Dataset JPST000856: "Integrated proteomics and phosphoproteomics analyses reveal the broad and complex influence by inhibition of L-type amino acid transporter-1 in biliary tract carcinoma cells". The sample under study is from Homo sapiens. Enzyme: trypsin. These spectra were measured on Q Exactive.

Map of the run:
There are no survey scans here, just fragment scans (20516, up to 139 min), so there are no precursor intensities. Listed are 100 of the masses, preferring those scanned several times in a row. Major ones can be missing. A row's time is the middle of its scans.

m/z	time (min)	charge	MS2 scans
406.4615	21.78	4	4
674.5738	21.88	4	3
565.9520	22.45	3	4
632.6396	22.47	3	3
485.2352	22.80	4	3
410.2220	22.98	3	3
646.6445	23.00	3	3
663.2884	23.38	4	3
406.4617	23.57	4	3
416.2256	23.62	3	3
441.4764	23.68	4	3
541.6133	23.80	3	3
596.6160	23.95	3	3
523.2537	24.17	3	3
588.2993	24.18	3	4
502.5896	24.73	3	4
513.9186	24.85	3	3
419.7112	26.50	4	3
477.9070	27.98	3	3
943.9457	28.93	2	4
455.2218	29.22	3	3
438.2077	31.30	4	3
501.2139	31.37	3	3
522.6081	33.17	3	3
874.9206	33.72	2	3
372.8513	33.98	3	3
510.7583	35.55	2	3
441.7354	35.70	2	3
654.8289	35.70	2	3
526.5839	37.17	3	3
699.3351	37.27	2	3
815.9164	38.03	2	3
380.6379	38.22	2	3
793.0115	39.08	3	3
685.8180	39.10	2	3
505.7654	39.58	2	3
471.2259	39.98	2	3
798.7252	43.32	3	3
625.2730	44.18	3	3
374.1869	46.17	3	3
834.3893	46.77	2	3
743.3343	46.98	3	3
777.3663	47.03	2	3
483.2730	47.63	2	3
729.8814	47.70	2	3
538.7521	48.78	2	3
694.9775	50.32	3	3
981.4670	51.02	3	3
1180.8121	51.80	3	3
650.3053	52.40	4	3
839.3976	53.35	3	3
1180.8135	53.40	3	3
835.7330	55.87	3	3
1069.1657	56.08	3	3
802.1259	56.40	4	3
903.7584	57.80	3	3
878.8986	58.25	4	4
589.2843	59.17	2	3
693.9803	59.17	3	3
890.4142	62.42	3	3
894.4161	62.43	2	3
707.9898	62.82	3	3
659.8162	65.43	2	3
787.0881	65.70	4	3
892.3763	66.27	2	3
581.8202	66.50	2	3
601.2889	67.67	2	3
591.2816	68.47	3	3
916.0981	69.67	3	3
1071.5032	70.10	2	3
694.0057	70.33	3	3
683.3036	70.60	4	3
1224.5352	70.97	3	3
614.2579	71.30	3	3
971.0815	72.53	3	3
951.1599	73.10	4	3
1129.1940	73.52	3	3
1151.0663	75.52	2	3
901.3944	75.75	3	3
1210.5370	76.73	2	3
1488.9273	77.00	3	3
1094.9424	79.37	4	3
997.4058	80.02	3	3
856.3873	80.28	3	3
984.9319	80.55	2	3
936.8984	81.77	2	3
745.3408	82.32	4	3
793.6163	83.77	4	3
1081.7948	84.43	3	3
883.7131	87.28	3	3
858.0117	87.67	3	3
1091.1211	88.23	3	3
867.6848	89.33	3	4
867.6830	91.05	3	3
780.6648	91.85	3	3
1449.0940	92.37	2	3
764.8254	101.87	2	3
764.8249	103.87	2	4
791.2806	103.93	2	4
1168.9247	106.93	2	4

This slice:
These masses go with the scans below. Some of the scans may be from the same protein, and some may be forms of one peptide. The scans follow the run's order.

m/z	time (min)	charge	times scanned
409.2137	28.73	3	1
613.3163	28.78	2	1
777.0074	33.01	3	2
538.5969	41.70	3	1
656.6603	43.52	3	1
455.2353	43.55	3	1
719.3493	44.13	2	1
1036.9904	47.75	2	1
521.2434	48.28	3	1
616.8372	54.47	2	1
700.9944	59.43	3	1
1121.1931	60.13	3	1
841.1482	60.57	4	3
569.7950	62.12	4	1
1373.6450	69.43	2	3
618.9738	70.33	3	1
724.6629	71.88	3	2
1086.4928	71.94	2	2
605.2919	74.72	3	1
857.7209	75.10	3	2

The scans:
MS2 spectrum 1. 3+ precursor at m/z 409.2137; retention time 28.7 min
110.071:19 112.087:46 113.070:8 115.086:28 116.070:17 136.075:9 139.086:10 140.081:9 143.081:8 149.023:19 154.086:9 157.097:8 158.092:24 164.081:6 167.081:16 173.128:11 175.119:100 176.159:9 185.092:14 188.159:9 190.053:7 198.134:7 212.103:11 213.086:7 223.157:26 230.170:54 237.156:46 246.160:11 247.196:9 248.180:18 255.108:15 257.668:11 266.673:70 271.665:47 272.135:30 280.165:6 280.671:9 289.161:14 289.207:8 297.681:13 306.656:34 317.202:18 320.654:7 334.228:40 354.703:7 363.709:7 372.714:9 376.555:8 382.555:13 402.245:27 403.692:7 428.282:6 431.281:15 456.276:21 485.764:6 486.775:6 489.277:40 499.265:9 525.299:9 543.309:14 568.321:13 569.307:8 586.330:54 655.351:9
Identified fragments:
y1 +R: 175.119
y2 +N: 289.161
y3 +L: 402.245
y4 +S: 489.277
y5 +P: 586.330
b1 +(+229.16)-S: 317.202
b2++ +R: 237.156
b3++ +S(+79.97): 320.654
y1-NH3: 158.092
y2-NH3: 272.135
y5-H2O: 568.321
y5-NH3: 569.307
y6-H3PO4: 655.351
b2-NH3: 456.276
b3-H3PO4++: 271.665
b5-H3PO4++: 363.709
b5-H2O++: 403.692
a1: 289.207
parent-H3PO4+++: 376.555
PS-CO internal: 157.097
PS-H2O internal: 167.081
PS internal: 185.092
imm(R-NH3): 112.087
tag ion: 230.170
Candidates, best first:
  (+229.16)-SRS(+79.97)PSLNR, probability 99%

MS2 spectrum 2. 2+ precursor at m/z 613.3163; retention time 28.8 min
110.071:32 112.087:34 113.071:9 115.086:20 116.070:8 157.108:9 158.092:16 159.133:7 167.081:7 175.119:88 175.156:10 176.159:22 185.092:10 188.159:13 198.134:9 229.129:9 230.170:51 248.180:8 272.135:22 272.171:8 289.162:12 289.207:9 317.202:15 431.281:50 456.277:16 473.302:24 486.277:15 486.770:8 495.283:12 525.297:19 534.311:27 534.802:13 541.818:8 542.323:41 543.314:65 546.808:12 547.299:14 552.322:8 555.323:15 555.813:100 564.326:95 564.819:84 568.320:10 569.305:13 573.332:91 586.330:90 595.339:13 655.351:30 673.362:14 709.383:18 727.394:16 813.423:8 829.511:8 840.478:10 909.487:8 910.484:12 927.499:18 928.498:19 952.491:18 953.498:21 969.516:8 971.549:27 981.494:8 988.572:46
Same neutral mass as scan 1, in a different charge state and at about the same time. Recurring here: that scan's b1, y1, y2 and y5.
Identified fragments:
y1 +R: 175.119
y2 +N: 289.162
y5 +PSL: 586.330
b1 +(+229.16)-S: 317.202
b2 +R: 473.302
y1-H2O: 157.108
y1-NH3: 158.092
y2-NH3: 272.135
y5-H2O: 568.320
y5-NH3: 569.305
y6-H3PO4: 655.351
b2-NH3: 456.277
b3-H3PO4: 542.323
a1: 289.207
parent-H3PO4++: 564.326
imm(R-NH3): 112.087
tag ion: 230.170
Candidates, best first:
  (+229.16)-SRS(+79.97)PSLNR, probability 99%

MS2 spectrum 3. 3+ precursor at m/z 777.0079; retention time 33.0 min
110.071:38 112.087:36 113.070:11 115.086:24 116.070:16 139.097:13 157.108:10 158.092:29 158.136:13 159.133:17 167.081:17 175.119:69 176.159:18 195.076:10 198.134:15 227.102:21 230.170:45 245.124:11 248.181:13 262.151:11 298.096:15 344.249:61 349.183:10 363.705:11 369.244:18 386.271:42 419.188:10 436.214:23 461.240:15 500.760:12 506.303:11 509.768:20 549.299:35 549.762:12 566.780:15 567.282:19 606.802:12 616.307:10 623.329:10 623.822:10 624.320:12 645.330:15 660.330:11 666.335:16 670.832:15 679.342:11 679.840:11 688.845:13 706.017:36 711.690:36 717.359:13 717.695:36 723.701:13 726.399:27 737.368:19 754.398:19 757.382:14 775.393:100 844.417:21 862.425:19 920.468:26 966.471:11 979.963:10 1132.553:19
Identified fragments: none made
Candidates, best first: no peptide assigned

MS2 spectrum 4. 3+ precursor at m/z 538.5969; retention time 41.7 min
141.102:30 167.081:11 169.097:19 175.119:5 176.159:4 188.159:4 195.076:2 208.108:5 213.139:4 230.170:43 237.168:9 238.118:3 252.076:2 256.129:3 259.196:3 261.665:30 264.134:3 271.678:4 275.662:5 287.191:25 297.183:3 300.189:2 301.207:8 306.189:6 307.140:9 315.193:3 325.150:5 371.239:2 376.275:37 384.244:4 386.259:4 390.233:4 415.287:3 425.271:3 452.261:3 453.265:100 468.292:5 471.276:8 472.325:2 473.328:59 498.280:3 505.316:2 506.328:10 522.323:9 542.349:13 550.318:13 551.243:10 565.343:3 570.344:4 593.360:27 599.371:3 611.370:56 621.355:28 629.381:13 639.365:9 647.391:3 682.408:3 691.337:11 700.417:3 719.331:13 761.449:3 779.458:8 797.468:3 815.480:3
Identified fragments:
y1 +K(+229.16): 376.275
y2 +P: 473.328
y2++: 237.168
b1 +(+229.16)-G: 287.191
b2 +P: 384.244
b3 +S(+79.97): 551.243
b5 +PA: 719.331
y3-H3PO4: 542.349
y3-H3PO4++: 271.678
y4-H3PO4: 629.381
y4-H3PO4++: 315.193
y5-H3PO4: 700.417
y6-H3PO4: 797.468
b3-H3PO4: 453.265
b4-H3PO4: 550.318
b5-H3PO4: 621.355
a1: 259.196
a5: 691.337
PA-CO internal: 141.102
PA internal: 169.097
PAS-H2O internal: 238.118
PAS internal: 256.129
tag ion: 230.170
Candidates, best first:
  (+229.16)-GPS(+79.97)PAPASS(+79.97)PK(+229.16), probability 98%

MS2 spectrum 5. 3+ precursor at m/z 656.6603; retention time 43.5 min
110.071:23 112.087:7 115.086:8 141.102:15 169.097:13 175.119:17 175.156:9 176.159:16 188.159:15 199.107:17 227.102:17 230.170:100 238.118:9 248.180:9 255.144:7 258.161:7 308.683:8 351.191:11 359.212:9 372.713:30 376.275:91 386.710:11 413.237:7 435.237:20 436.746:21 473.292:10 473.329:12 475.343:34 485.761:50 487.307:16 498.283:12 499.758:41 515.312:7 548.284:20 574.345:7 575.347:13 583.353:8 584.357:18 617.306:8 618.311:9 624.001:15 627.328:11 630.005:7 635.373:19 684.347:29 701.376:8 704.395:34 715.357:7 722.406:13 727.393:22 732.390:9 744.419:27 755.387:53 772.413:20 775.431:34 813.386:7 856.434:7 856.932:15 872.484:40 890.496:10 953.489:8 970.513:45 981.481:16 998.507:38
Identified fragments:
y1 +K(+229.16): 376.275
y2 +V: 475.343
y3 +C(+57.02): 635.373
b1 +(+229.16)-E: 359.212
b2 +R: 515.312
b2++: 258.161
b4 +EG: 701.376
b4++: 351.191
b5 +A: 772.413
b5++: 386.710
b6++ +P: 435.237
b7 +E: 998.507
b7++: 499.758
b8++ +P: 548.284
y4-H3PO4: 704.395
y5-H3PO4: 775.431
y6-H3PO4: 872.484
y6-H3PO4++: 436.746
b2-NH3: 498.283
b3-NH3: 627.328
b4-NH3: 684.347
b5-NH3: 755.387
b7-NH3: 981.481
b10-H3PO4++: 618.311
a5: 744.419
a7: 970.513
parent-H3PO4+++: 624.001
AP-CO internal: 141.102
AP internal: 169.097
PE-CO internal: 199.107
PE internal: 227.102
imm(R-NH3): 112.087
tag ion: 230.170
Candidates, best first:
  (+229.16)-EREGAPEPAS(+79.97)C(+57.02)VK(+229.16), probability 99%

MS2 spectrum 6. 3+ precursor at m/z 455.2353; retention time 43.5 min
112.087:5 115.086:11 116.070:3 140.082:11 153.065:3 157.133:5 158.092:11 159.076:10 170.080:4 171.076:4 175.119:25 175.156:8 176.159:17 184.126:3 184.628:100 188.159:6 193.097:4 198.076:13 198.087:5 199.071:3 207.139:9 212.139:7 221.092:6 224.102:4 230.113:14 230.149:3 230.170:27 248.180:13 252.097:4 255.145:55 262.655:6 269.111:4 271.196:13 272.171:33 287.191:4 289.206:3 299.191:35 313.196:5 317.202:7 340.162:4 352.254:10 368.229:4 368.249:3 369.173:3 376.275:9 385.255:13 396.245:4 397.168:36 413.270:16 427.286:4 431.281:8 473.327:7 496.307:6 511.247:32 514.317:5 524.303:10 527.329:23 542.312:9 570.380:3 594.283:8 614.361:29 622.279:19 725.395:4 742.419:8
Identified fragments:
y1 +R: 175.119
y2 +P: 272.171
y3 +L: 385.255
y5 +AA: 527.329
y6 +S: 614.361
y7 +Q: 742.419
b1 +(+229.16)-S(+79.97): 397.168
b3 +PQ: 622.279
y1-NH3: 158.092
y2-NH3: 255.145
y3-NH3: 368.229
y7-NH3: 725.395
b2-H3PO4: 396.245
b3-H3PO4: 524.303
a1: 369.173
a3: 594.283
SAA internal: 230.113
imm(R-NH3): 112.087
tag ion: 230.170
Candidates, best first:
  (+229.16)-S(+79.97)PQQSAALPR, probability 99%

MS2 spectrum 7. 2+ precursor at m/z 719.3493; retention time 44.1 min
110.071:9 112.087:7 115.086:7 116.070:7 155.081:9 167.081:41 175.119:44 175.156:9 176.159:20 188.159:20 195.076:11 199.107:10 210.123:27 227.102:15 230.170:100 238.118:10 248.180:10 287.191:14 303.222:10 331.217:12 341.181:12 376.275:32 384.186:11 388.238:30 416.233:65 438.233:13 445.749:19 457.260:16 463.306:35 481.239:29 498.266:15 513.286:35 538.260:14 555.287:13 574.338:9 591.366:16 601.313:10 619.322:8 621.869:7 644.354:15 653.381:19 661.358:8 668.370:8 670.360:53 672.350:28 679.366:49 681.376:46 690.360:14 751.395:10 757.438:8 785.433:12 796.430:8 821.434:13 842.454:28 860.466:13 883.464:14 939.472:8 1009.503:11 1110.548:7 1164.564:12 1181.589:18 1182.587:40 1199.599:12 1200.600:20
Identified fragments:
y1 +R: 175.119
y4 +PPE: 498.266
y5 +G: 555.287
y6 +L: 668.370
y8 +GA: 796.430
y9 +S: 883.464
b1 +(+229.16)-T: 331.217
b2 +G: 388.238
y3-NH3: 384.186
y4-NH3: 481.239
y5-NH3: 538.260
y11-H3PO4: 1009.503
b3-H3PO4: 457.260
b5-H3PO4: 601.313
b6-H3PO4: 672.350
b7-H3PO4: 785.433
b8-H3PO4: 842.454
a1: 303.222
parent-H3PO4++: 670.360
imm(R-NH3): 112.087
tag ion: 230.170
Candidates, best first:
  (+229.16)-TGS(+79.97)SGALGPPER, probability 98%

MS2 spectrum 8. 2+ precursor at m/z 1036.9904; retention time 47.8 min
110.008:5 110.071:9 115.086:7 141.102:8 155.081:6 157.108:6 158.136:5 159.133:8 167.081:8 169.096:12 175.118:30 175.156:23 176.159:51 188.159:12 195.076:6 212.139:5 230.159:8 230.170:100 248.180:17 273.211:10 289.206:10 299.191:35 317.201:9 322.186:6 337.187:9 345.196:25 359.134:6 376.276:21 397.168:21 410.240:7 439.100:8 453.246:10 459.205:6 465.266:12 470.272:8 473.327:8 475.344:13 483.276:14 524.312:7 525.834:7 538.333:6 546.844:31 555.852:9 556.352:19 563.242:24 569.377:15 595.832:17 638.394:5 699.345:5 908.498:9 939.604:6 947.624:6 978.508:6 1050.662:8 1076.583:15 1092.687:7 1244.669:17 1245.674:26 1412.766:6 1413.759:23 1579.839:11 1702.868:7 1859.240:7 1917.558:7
Identified fragments:
y1 +R: 175.118
y4 +PPT: 470.272
y10: 908.498
y12 +PA: 1076.583
y14 +PA: 1244.669
y16 +PA: 1412.766
b1 +(+229.16)-S(+79.97): 397.168
y1-H2O: 157.108
y4-NH3: 453.246
b3-H3PO4: 563.242
tag ion: 230.170
Candidates, best first:
  (+229.16)-S(+79.97)PS(+79.97)PAPAPAPAAAAGPPTR, probability 90%

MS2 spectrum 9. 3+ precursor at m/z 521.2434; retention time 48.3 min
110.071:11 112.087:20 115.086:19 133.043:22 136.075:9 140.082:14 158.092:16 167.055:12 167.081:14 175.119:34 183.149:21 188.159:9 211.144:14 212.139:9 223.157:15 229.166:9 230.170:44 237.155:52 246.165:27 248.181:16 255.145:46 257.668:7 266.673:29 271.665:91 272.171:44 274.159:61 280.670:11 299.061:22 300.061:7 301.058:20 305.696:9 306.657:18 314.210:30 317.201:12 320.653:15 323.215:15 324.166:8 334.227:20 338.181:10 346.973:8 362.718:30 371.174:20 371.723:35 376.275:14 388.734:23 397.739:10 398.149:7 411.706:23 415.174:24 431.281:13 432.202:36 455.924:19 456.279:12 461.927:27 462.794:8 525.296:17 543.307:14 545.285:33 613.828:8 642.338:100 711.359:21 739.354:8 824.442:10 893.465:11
Identified fragments:
y1 +R: 175.119
y2 +P: 272.171
y3 +C(+57.02): 432.202
y4 +I: 545.285
y5 +P: 642.338
b1 +(+229.16)-S: 317.201
b2++ +R: 237.155
b3++ +S(+79.97): 320.653
y1-NH3: 158.092
y2-NH3: 255.145
y3-NH3: 415.174
y6-H3PO4: 711.359
y7-H3PO4: 824.442
b2-NH3: 456.279
b3-H3PO4++: 271.665
b5-H3PO4++: 411.706
PI-CO internal: 183.149
PI internal: 211.144
PIC(+57.02) internal: 371.174
imm(R-NH3): 112.087
imm(C(cam)): 133.043
tag ion: 230.170
Candidates, best first:
  (+229.16)-SRS(+79.97)LS(+79.97)PIC(+57.02)PR, probability 99%

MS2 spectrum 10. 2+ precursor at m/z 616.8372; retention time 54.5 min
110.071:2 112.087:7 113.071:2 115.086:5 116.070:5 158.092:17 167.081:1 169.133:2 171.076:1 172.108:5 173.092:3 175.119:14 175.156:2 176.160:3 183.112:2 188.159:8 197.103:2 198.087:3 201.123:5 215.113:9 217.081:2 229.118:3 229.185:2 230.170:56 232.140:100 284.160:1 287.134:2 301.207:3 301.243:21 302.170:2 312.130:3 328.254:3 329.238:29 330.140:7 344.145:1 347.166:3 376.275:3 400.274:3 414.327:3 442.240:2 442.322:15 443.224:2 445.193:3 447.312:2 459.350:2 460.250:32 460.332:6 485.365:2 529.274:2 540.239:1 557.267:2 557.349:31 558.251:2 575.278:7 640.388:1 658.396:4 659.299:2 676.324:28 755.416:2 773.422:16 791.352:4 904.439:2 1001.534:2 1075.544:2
Identified fragments:
y1 +R: 175.119
y2 +G: 232.140
y4 +EV: 460.250
b1 +(+229.16)-V: 329.238
b5: 773.422
b7 +EV: 1001.534
y1-NH3: 158.092
y2-NH3: 215.113
y4-H2O: 442.240
y4-NH3: 443.224
y5-NH3: 557.267
a1: 301.243
EV-CO internal: 201.123
EV internal: 229.118
imm(R-NH3): 112.087
tag ion: 230.170
Candidates, best first:
  (+229.16)-VC(+57.02)AVNEVGR, probability 55%
  (+229.16)-SVLEDSTPR, probability 10%
  other, probability 35%
The fragments do not clearly separate these candidates.

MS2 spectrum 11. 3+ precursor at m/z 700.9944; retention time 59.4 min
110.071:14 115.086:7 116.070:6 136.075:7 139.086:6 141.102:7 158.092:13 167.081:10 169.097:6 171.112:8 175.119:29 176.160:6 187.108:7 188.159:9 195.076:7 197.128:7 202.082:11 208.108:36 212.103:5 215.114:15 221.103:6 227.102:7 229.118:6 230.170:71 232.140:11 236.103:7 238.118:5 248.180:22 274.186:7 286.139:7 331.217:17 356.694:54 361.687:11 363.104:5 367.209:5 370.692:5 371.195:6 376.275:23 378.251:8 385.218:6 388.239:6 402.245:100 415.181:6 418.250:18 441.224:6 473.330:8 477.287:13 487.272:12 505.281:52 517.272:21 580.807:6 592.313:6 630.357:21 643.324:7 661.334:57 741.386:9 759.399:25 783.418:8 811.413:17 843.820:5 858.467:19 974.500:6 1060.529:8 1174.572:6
Identified fragments:
y1 +R: 175.119
y2 +G: 232.140
y4 +GI: 402.245
y5 +D: 517.272
y6 +I: 630.357
y7 +E: 759.399
y8 +V: 858.467
y10 +SD: 1060.529
y11 +N: 1174.572
b1 +(+229.16)-T: 331.217
b2 +S: 418.250
b3 +S: 505.281
b4 +S: 592.313
y1-NH3: 158.092
y2-NH3: 215.114
y4-NH3: 385.218
y7-H2O: 741.386
y7-H2O++: 371.195
b3-H2O: 487.272
b5-H3PO4: 661.334
a3: 477.287
PA-CO internal: 141.102
PA internal: 169.097
GI internal: 171.112
NS internal: 202.082
VE internal: 229.118
IDG internal: 286.139
EIDG internal: 415.181
tag ion: 230.170
Candidates, best first:
  (+229.16)-TSSSS(+79.97)PANSDVEIDGIGR, probability 98%

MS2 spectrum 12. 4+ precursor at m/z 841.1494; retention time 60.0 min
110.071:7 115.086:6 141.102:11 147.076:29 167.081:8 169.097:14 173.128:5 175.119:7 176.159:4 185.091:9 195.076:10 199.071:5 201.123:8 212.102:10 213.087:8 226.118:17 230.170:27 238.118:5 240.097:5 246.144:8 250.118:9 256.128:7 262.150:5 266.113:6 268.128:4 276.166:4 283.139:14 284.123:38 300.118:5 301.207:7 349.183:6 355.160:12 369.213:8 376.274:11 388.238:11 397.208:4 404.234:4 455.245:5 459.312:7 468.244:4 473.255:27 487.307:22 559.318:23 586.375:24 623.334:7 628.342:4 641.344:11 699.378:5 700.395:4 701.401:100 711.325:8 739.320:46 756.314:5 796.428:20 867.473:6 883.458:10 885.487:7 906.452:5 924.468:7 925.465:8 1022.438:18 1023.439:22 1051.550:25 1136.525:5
Identified fragments:
y1 +R: 175.119
y2 +S: 262.150
y3 +S: 349.183
y5 +PL: 559.318
b1 +(+229.16)-A: 301.207
b2 +S: 388.238
b3 +V: 487.307
b4 +V: 586.375
b5 +D: 701.401
b7 +PS: 885.487
y6-H3PO4: 628.342
y7-H3PO4: 699.378
y8-H3PO4: 796.428
y9-H3PO4: 883.458
y11-H3PO4: 1051.550
b7-H2O: 867.473
a3: 459.312
SPA-H2O internal: 238.118
SPA internal: 256.128
DPS internal: 300.118
PQE internal: 355.160
tag ion: 230.170
Candidates, best first:
  (+229.16)-ASVVDPSTESSPAPQEGSEQPASPAS(+79.97)PLSSR, probability 99%

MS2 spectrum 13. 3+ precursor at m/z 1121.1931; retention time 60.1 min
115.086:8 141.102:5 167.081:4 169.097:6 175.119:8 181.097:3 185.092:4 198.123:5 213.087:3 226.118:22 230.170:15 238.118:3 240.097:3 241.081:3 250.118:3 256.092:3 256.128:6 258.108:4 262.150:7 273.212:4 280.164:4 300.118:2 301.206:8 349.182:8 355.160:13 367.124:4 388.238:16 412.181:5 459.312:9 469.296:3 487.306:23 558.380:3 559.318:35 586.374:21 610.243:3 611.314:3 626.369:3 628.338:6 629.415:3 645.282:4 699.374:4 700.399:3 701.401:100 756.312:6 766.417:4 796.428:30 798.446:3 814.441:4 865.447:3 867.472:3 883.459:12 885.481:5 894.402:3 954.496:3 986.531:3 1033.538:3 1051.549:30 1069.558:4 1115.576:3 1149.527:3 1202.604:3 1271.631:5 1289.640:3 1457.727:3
Same neutral mass as scan 12, at another charge and at about the same time. Shared peaks include that scan's b3, b4, b5, b7, y1, y2, y3 and y5.
Identified fragments:
y1 +R: 175.119
y2 +S: 262.150
y3 +S: 349.182
y5 +PL: 559.318
y5++: 280.164
y8 +PAS(+79.97): 894.402
y11 +PAS: 1149.527
b1 +(+229.16)-A: 301.206
b2 +S: 388.238
b3 +V: 487.306
b4 +V: 586.374
b5 +D: 701.401
b6 +P: 798.446
b7 +S: 885.481
b8 +T: 986.531
b9 +E: 1115.576
b10 +S: 1202.604
b11 +S: 1289.640
b13 +PA: 1457.727
y6-H3PO4: 628.338
y7-H3PO4: 699.374
y8-H3PO4: 796.428
y9-H3PO4: 883.459
y10-H3PO4: 954.496
y11-H3PO4: 1051.549
b3-H2O: 469.296
b7-H2O: 867.472
b11-H2O: 1271.631
a1: 273.212
a3: 459.312
a4: 558.380
PA-CO internal: 141.102
PS-H2O internal: 167.081
PA internal: 169.097
PS internal: 185.092
PQ-CO internal: 198.123
DP internal: 213.087
PQ internal: 226.118
SPA-H2O internal: 238.118
QE-H2O internal: 240.097
SPA internal: 256.128
QE internal: 258.108
DPS internal: 300.118
PQE internal: 355.160
PQEG internal: 412.181
tag ion: 230.170
Candidates, best first:
  (+229.16)-ASVVDPSTESSPAPQEGSEQPASPAS(+79.97)PLSSR, probability 99%

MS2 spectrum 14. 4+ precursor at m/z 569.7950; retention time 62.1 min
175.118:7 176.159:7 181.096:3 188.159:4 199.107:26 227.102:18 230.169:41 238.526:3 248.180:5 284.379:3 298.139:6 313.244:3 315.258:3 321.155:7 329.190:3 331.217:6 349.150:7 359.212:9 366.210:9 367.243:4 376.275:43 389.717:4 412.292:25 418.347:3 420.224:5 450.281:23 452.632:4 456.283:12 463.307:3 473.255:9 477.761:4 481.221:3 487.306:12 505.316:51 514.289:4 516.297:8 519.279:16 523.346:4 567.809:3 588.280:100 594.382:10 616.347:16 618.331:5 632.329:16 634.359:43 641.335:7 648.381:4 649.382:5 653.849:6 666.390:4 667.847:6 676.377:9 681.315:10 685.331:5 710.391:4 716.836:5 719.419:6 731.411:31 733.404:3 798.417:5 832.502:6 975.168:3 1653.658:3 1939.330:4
Identified fragments:
y1 +K(+229.16): 376.275
y2 +E: 505.316
y3 +E: 634.359
y4 +P: 731.411
y4++: 366.210
b1 +(+229.16)-E: 359.212
b2 +N: 473.255
b3 +D: 588.280
b4 +P: 685.331
b5 +L: 798.417
b6++ +R: 477.761
b9++ +T(+79.97)PE: 681.315
b10++ +A: 716.836
y2-H2O: 487.306
y3-H2O: 616.347
b7-H3PO4++: 519.279
b8-H3PO4++: 567.809
b9-H3PO4++: 632.329
b10-H3PO4++: 667.847
a1: 331.217
PE-CO internal: 199.107
PE internal: 227.102
PEA internal: 298.139
PLR internal: 367.243
tag ion: 230.169
Candidates, best first:
  (+229.16)-ENDPLRT(+79.97)PEALPEEK(+229.16), probability 99%

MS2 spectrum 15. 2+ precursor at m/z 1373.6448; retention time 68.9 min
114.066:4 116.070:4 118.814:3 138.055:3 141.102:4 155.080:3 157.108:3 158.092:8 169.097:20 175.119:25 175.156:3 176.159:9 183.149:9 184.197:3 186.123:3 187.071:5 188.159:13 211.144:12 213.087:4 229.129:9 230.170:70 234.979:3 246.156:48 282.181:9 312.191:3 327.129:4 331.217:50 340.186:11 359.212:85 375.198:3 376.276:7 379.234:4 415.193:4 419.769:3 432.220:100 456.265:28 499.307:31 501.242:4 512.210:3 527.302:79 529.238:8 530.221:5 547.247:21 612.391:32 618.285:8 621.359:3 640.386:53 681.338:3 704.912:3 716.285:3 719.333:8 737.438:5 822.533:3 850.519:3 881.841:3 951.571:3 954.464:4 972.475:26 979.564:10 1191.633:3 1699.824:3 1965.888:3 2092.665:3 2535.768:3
Identified fragments: none made
Candidates, best first: no reliable match

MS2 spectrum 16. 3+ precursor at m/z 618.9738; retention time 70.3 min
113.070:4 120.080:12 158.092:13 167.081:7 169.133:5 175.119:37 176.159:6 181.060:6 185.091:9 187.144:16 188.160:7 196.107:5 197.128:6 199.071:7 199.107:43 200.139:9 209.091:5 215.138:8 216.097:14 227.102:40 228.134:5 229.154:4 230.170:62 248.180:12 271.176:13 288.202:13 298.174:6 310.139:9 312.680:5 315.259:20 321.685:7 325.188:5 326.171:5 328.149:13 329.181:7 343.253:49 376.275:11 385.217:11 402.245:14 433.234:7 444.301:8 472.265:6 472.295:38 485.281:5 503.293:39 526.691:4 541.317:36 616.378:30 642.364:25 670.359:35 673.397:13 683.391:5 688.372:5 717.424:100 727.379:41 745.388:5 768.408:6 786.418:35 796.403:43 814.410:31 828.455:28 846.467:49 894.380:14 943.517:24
Identified fragments:
y1 +R: 175.119
y2 +L: 288.202
y3 +N: 402.245
y4 +T: 503.293
y5 +L: 616.378
y6 +T: 717.424
y7 +E: 846.467
y8 +P: 943.517
y8++: 472.265
b1 +(+229.16)-L: 343.253
b2 +E: 472.295
y1-NH3: 158.092
y2-NH3: 271.176
y3-NH3: 385.217
y4-H2O: 485.281
y7-H2O: 828.455
b3-H3PO4: 541.317
b4-H3PO4: 670.359
b5-H3PO4: 727.379
b6-H3PO4: 814.410
b6-H2O: 894.380
a1: 315.259
a2: 444.301
SP-H2O internal: 167.081
SP internal: 185.091
TL-CO internal: 187.144
TL-H2O internal: 197.128
PE-CO internal: 199.107
NL-CO internal: 200.139
PE-H2O internal: 209.091
TL internal: 215.138
TN internal: 216.097
PE internal: 227.102
NL internal: 228.134
PET-H2O internal: 310.139
PET internal: 328.149
LTN internal: 329.181
tag ion: 230.170
Candidates, best first:
  (+229.16)-LES(+79.97)EGSPETLTNLR, probability 80%
  (+229.16)-LESEGS(+79.97)PETLTNLR, probability 20%
These differ only in where the modification sits.

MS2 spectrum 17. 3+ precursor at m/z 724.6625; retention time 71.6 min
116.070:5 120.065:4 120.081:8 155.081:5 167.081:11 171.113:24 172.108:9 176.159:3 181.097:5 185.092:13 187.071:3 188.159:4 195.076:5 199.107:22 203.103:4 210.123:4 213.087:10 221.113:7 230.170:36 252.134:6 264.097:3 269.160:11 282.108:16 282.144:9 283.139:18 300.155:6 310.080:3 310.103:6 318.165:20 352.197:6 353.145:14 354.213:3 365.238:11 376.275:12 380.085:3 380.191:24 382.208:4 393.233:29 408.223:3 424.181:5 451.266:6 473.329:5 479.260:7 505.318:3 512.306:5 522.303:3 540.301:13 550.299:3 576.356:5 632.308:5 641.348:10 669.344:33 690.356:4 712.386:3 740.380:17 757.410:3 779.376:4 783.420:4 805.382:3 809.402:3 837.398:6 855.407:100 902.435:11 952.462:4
Identified fragments:
y1 +T: 120.065
y2 +T: 221.113
y3 +P: 318.165
b1 +(+229.16)-Y: 393.233
b2 +F: 540.301
b3 +E: 669.344
b4 +A: 740.380
b5 +D: 855.407
b6 +P: 952.462
y2-H2O: 203.103
y3-H2O: 300.155
b5-H2O: 837.398
a1: 365.238
a2: 512.306
a3: 641.348
a4: 712.386
PG internal: 155.081
VA internal: 171.113
PT-H2O internal: 181.097
DP-CO internal: 185.092
AD internal: 187.071
PT internal: 199.107
DP internal: 213.087
PPG internal: 252.134
PGQ internal: 283.139
AAS(+79.97) internal: 310.080
S(+79.97)PD internal: 380.085
PPGQ internal: 380.191
PGQV internal: 382.208
PPGQV internal: 479.260
PPGQVA internal: 550.299
imm(F): 120.081
tag ion: 230.170
Candidates, best first:
  (+229.16)-YFEADPPGQVAAS(+79.97)PDPTT, probability 99%

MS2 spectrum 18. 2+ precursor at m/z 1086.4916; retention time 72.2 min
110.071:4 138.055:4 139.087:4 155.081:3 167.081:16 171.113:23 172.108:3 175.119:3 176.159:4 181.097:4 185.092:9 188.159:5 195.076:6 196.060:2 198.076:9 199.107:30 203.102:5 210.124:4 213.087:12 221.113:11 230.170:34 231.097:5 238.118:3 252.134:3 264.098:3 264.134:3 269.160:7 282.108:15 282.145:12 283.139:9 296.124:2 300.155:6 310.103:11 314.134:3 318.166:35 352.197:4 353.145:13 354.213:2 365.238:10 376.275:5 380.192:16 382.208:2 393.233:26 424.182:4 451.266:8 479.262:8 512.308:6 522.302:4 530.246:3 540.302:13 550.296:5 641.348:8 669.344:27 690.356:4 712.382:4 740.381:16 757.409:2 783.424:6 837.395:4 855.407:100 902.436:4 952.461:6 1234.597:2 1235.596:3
Same neutral mass as scan 17, at another charge. The peaks in common include that scan's b1, b2, b3, b4, b5, b6, y2 and y3.
Identified fragments:
y2 +TT: 221.113
y3 +P: 318.166
y5 +PD: 530.246
b1 +(+229.16)-Y: 393.233
b2 +F: 540.302
b3 +E: 669.344
b4 +A: 740.381
b5 +D: 855.407
b6 +P: 952.461
b9 +PGQ: 1234.597
y2-H2O: 203.102
y3-H2O: 300.155
b5-H2O: 837.395
a1: 365.238
a2: 512.308
a3: 641.348
a4: 712.382
PG internal: 155.081
VA internal: 171.113
PT-H2O internal: 181.097
DP-CO internal: 185.092
PT internal: 199.107
DP internal: 213.087
PPG internal: 252.134
PGQ internal: 283.139
DPT-H2O internal: 296.124
DPT internal: 314.134
PPGQ internal: 380.192
PGQV internal: 382.208
PPGQV internal: 479.262
PPGQVA internal: 550.296
tag ion: 230.170
b9 isotope: 1235.596
Candidates, best first:
  (+229.16)-YFEADPPGQVAAS(+79.97)PDPTT, probability 99%

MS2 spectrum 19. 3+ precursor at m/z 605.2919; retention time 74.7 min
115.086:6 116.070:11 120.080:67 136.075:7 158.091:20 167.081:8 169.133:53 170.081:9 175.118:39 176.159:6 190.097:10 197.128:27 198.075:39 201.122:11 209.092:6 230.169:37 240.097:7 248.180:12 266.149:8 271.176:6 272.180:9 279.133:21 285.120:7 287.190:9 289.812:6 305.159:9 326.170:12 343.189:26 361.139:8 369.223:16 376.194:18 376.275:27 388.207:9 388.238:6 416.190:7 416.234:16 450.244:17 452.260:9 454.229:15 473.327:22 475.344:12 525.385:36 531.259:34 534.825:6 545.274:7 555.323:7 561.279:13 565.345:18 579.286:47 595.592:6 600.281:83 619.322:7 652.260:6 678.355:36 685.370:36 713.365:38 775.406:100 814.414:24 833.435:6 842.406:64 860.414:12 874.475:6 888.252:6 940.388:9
Identified fragments:
y1 +R: 175.118
y3 +QF: 450.244
y4 +E: 579.286
y5 +V: 678.355
y6 +P: 775.406
y6++: 388.207
y7 +V: 874.475
b1 +(+229.16)-G: 287.190
b2 +E: 416.234
b3 +D: 531.259
b6 +S(+79.97)LE: 940.388
y1-NH3: 158.091
y2-NH3: 305.159
y4-H2O: 561.279
b4-H3PO4: 600.281
b5-H3PO4: 713.365
b6-H3PO4: 842.406
a2: 388.238
VP-CO internal: 169.133
VP internal: 197.128
EVP internal: 326.170
PVEQ internal: 454.229
imm(F): 120.080
tag ion: 230.169
Candidates, best first:
  (+229.16)-GEDS(+79.97)LEVPVEQFR, probability 99%

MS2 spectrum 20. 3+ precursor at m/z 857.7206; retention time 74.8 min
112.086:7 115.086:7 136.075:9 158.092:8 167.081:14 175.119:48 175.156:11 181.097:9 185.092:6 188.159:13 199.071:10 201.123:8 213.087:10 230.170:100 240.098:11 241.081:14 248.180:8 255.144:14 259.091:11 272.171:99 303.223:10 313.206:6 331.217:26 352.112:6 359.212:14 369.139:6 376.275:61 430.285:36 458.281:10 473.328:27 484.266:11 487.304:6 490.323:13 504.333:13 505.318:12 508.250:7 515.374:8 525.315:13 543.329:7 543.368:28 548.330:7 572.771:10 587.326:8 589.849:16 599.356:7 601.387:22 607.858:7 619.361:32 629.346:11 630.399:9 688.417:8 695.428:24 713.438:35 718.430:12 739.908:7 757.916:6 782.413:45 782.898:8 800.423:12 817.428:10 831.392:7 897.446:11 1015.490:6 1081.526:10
Identified fragments: none made
Candidates, best first: no confident match

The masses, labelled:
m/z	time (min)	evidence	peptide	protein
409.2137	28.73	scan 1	(+229.16)-SRS(+79.97)PSLNR	SHANK2
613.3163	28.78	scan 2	(+229.16)-SRS(+79.97)PSLNR	SHANK2
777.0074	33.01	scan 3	unassigned	-
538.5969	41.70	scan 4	(+229.16)-GPS(+79.97)PAPASS(+79.97)PK(+229.16)	SCAF1
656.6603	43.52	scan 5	(+229.16)-EREGAPEPAS(+79.97)C(+57.02)VK(+229.16)	NCAPH2
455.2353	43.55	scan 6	(+229.16)-S(+79.97)PQQSAALPR	NCAPH2
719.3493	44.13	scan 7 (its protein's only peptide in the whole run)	(+229.16)-TGS(+79.97)SGALGPPER	PPP1R12C (rests on one peptide)
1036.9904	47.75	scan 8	(+229.16)-S(+79.97)PS(+79.97)PAPAPAPAAAAGPPTR	SCAF1
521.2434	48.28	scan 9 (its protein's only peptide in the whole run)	(+229.16)-SRS(+79.97)LS(+79.97)PIC(+57.02)PR	SPATA18 (rests on one peptide)
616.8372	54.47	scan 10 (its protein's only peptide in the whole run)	(+229.16)-VC(+57.02)AVNEVGR (uncertain)	SDK1, if the peptide is right (rests on one peptide)
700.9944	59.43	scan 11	(+229.16)-TSSSS(+79.97)PANSDVEIDGIGR	ZFC3H1
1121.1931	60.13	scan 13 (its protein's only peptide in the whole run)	(+229.16)-ASVVDPSTESSPAPQEGSEQPASPAS(+79.97)PLSSR	TBC1D9B (rests on one peptide)
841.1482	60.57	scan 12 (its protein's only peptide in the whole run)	(+229.16)-ASVVDPSTESSPAPQEGSEQPASPAS(+79.97)PLSSR	TBC1D9B (rests on one peptide)
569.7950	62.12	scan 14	(+229.16)-ENDPLRT(+79.97)PEALPEEK(+229.16)	ZFC3H1
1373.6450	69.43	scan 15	unassigned	-
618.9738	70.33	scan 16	(+229.16)-LES(+79.97)EGSPETLTNLR (site uncertain)	HACD3
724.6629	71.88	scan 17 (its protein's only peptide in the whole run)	(+229.16)-YFEADPPGQVAAS(+79.97)PDPTT	DNPH1 (rests on one peptide)
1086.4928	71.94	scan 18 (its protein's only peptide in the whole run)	(+229.16)-YFEADPPGQVAAS(+79.97)PDPTT	DNPH1 (rests on one peptide)
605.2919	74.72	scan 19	(+229.16)-GEDS(+79.97)LEVPVEQFR	MTMR3
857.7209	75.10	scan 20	unassigned	-

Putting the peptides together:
- Scans 4 and 8: 2 peptides of Splicing factor, arginine/serine-rich 19 (SCAF1, Q9H7N4). These scans cover residues 498-516 and 717-727 of its 1312 residues.
- Scans 5 and 6: 2 peptides of Condensin-2 complex subunit H2 (NCAPH2, Q6IBW4). These scans cover residues 284-293 and 299-311 of its 605 residues.
- Scans 11 and 14: 2 peptides of Zinc finger C3H1 domain-containing protein (ZFC3H1, O60293). These scans cover residues 760-774 and 801-818 of its 1989 residues.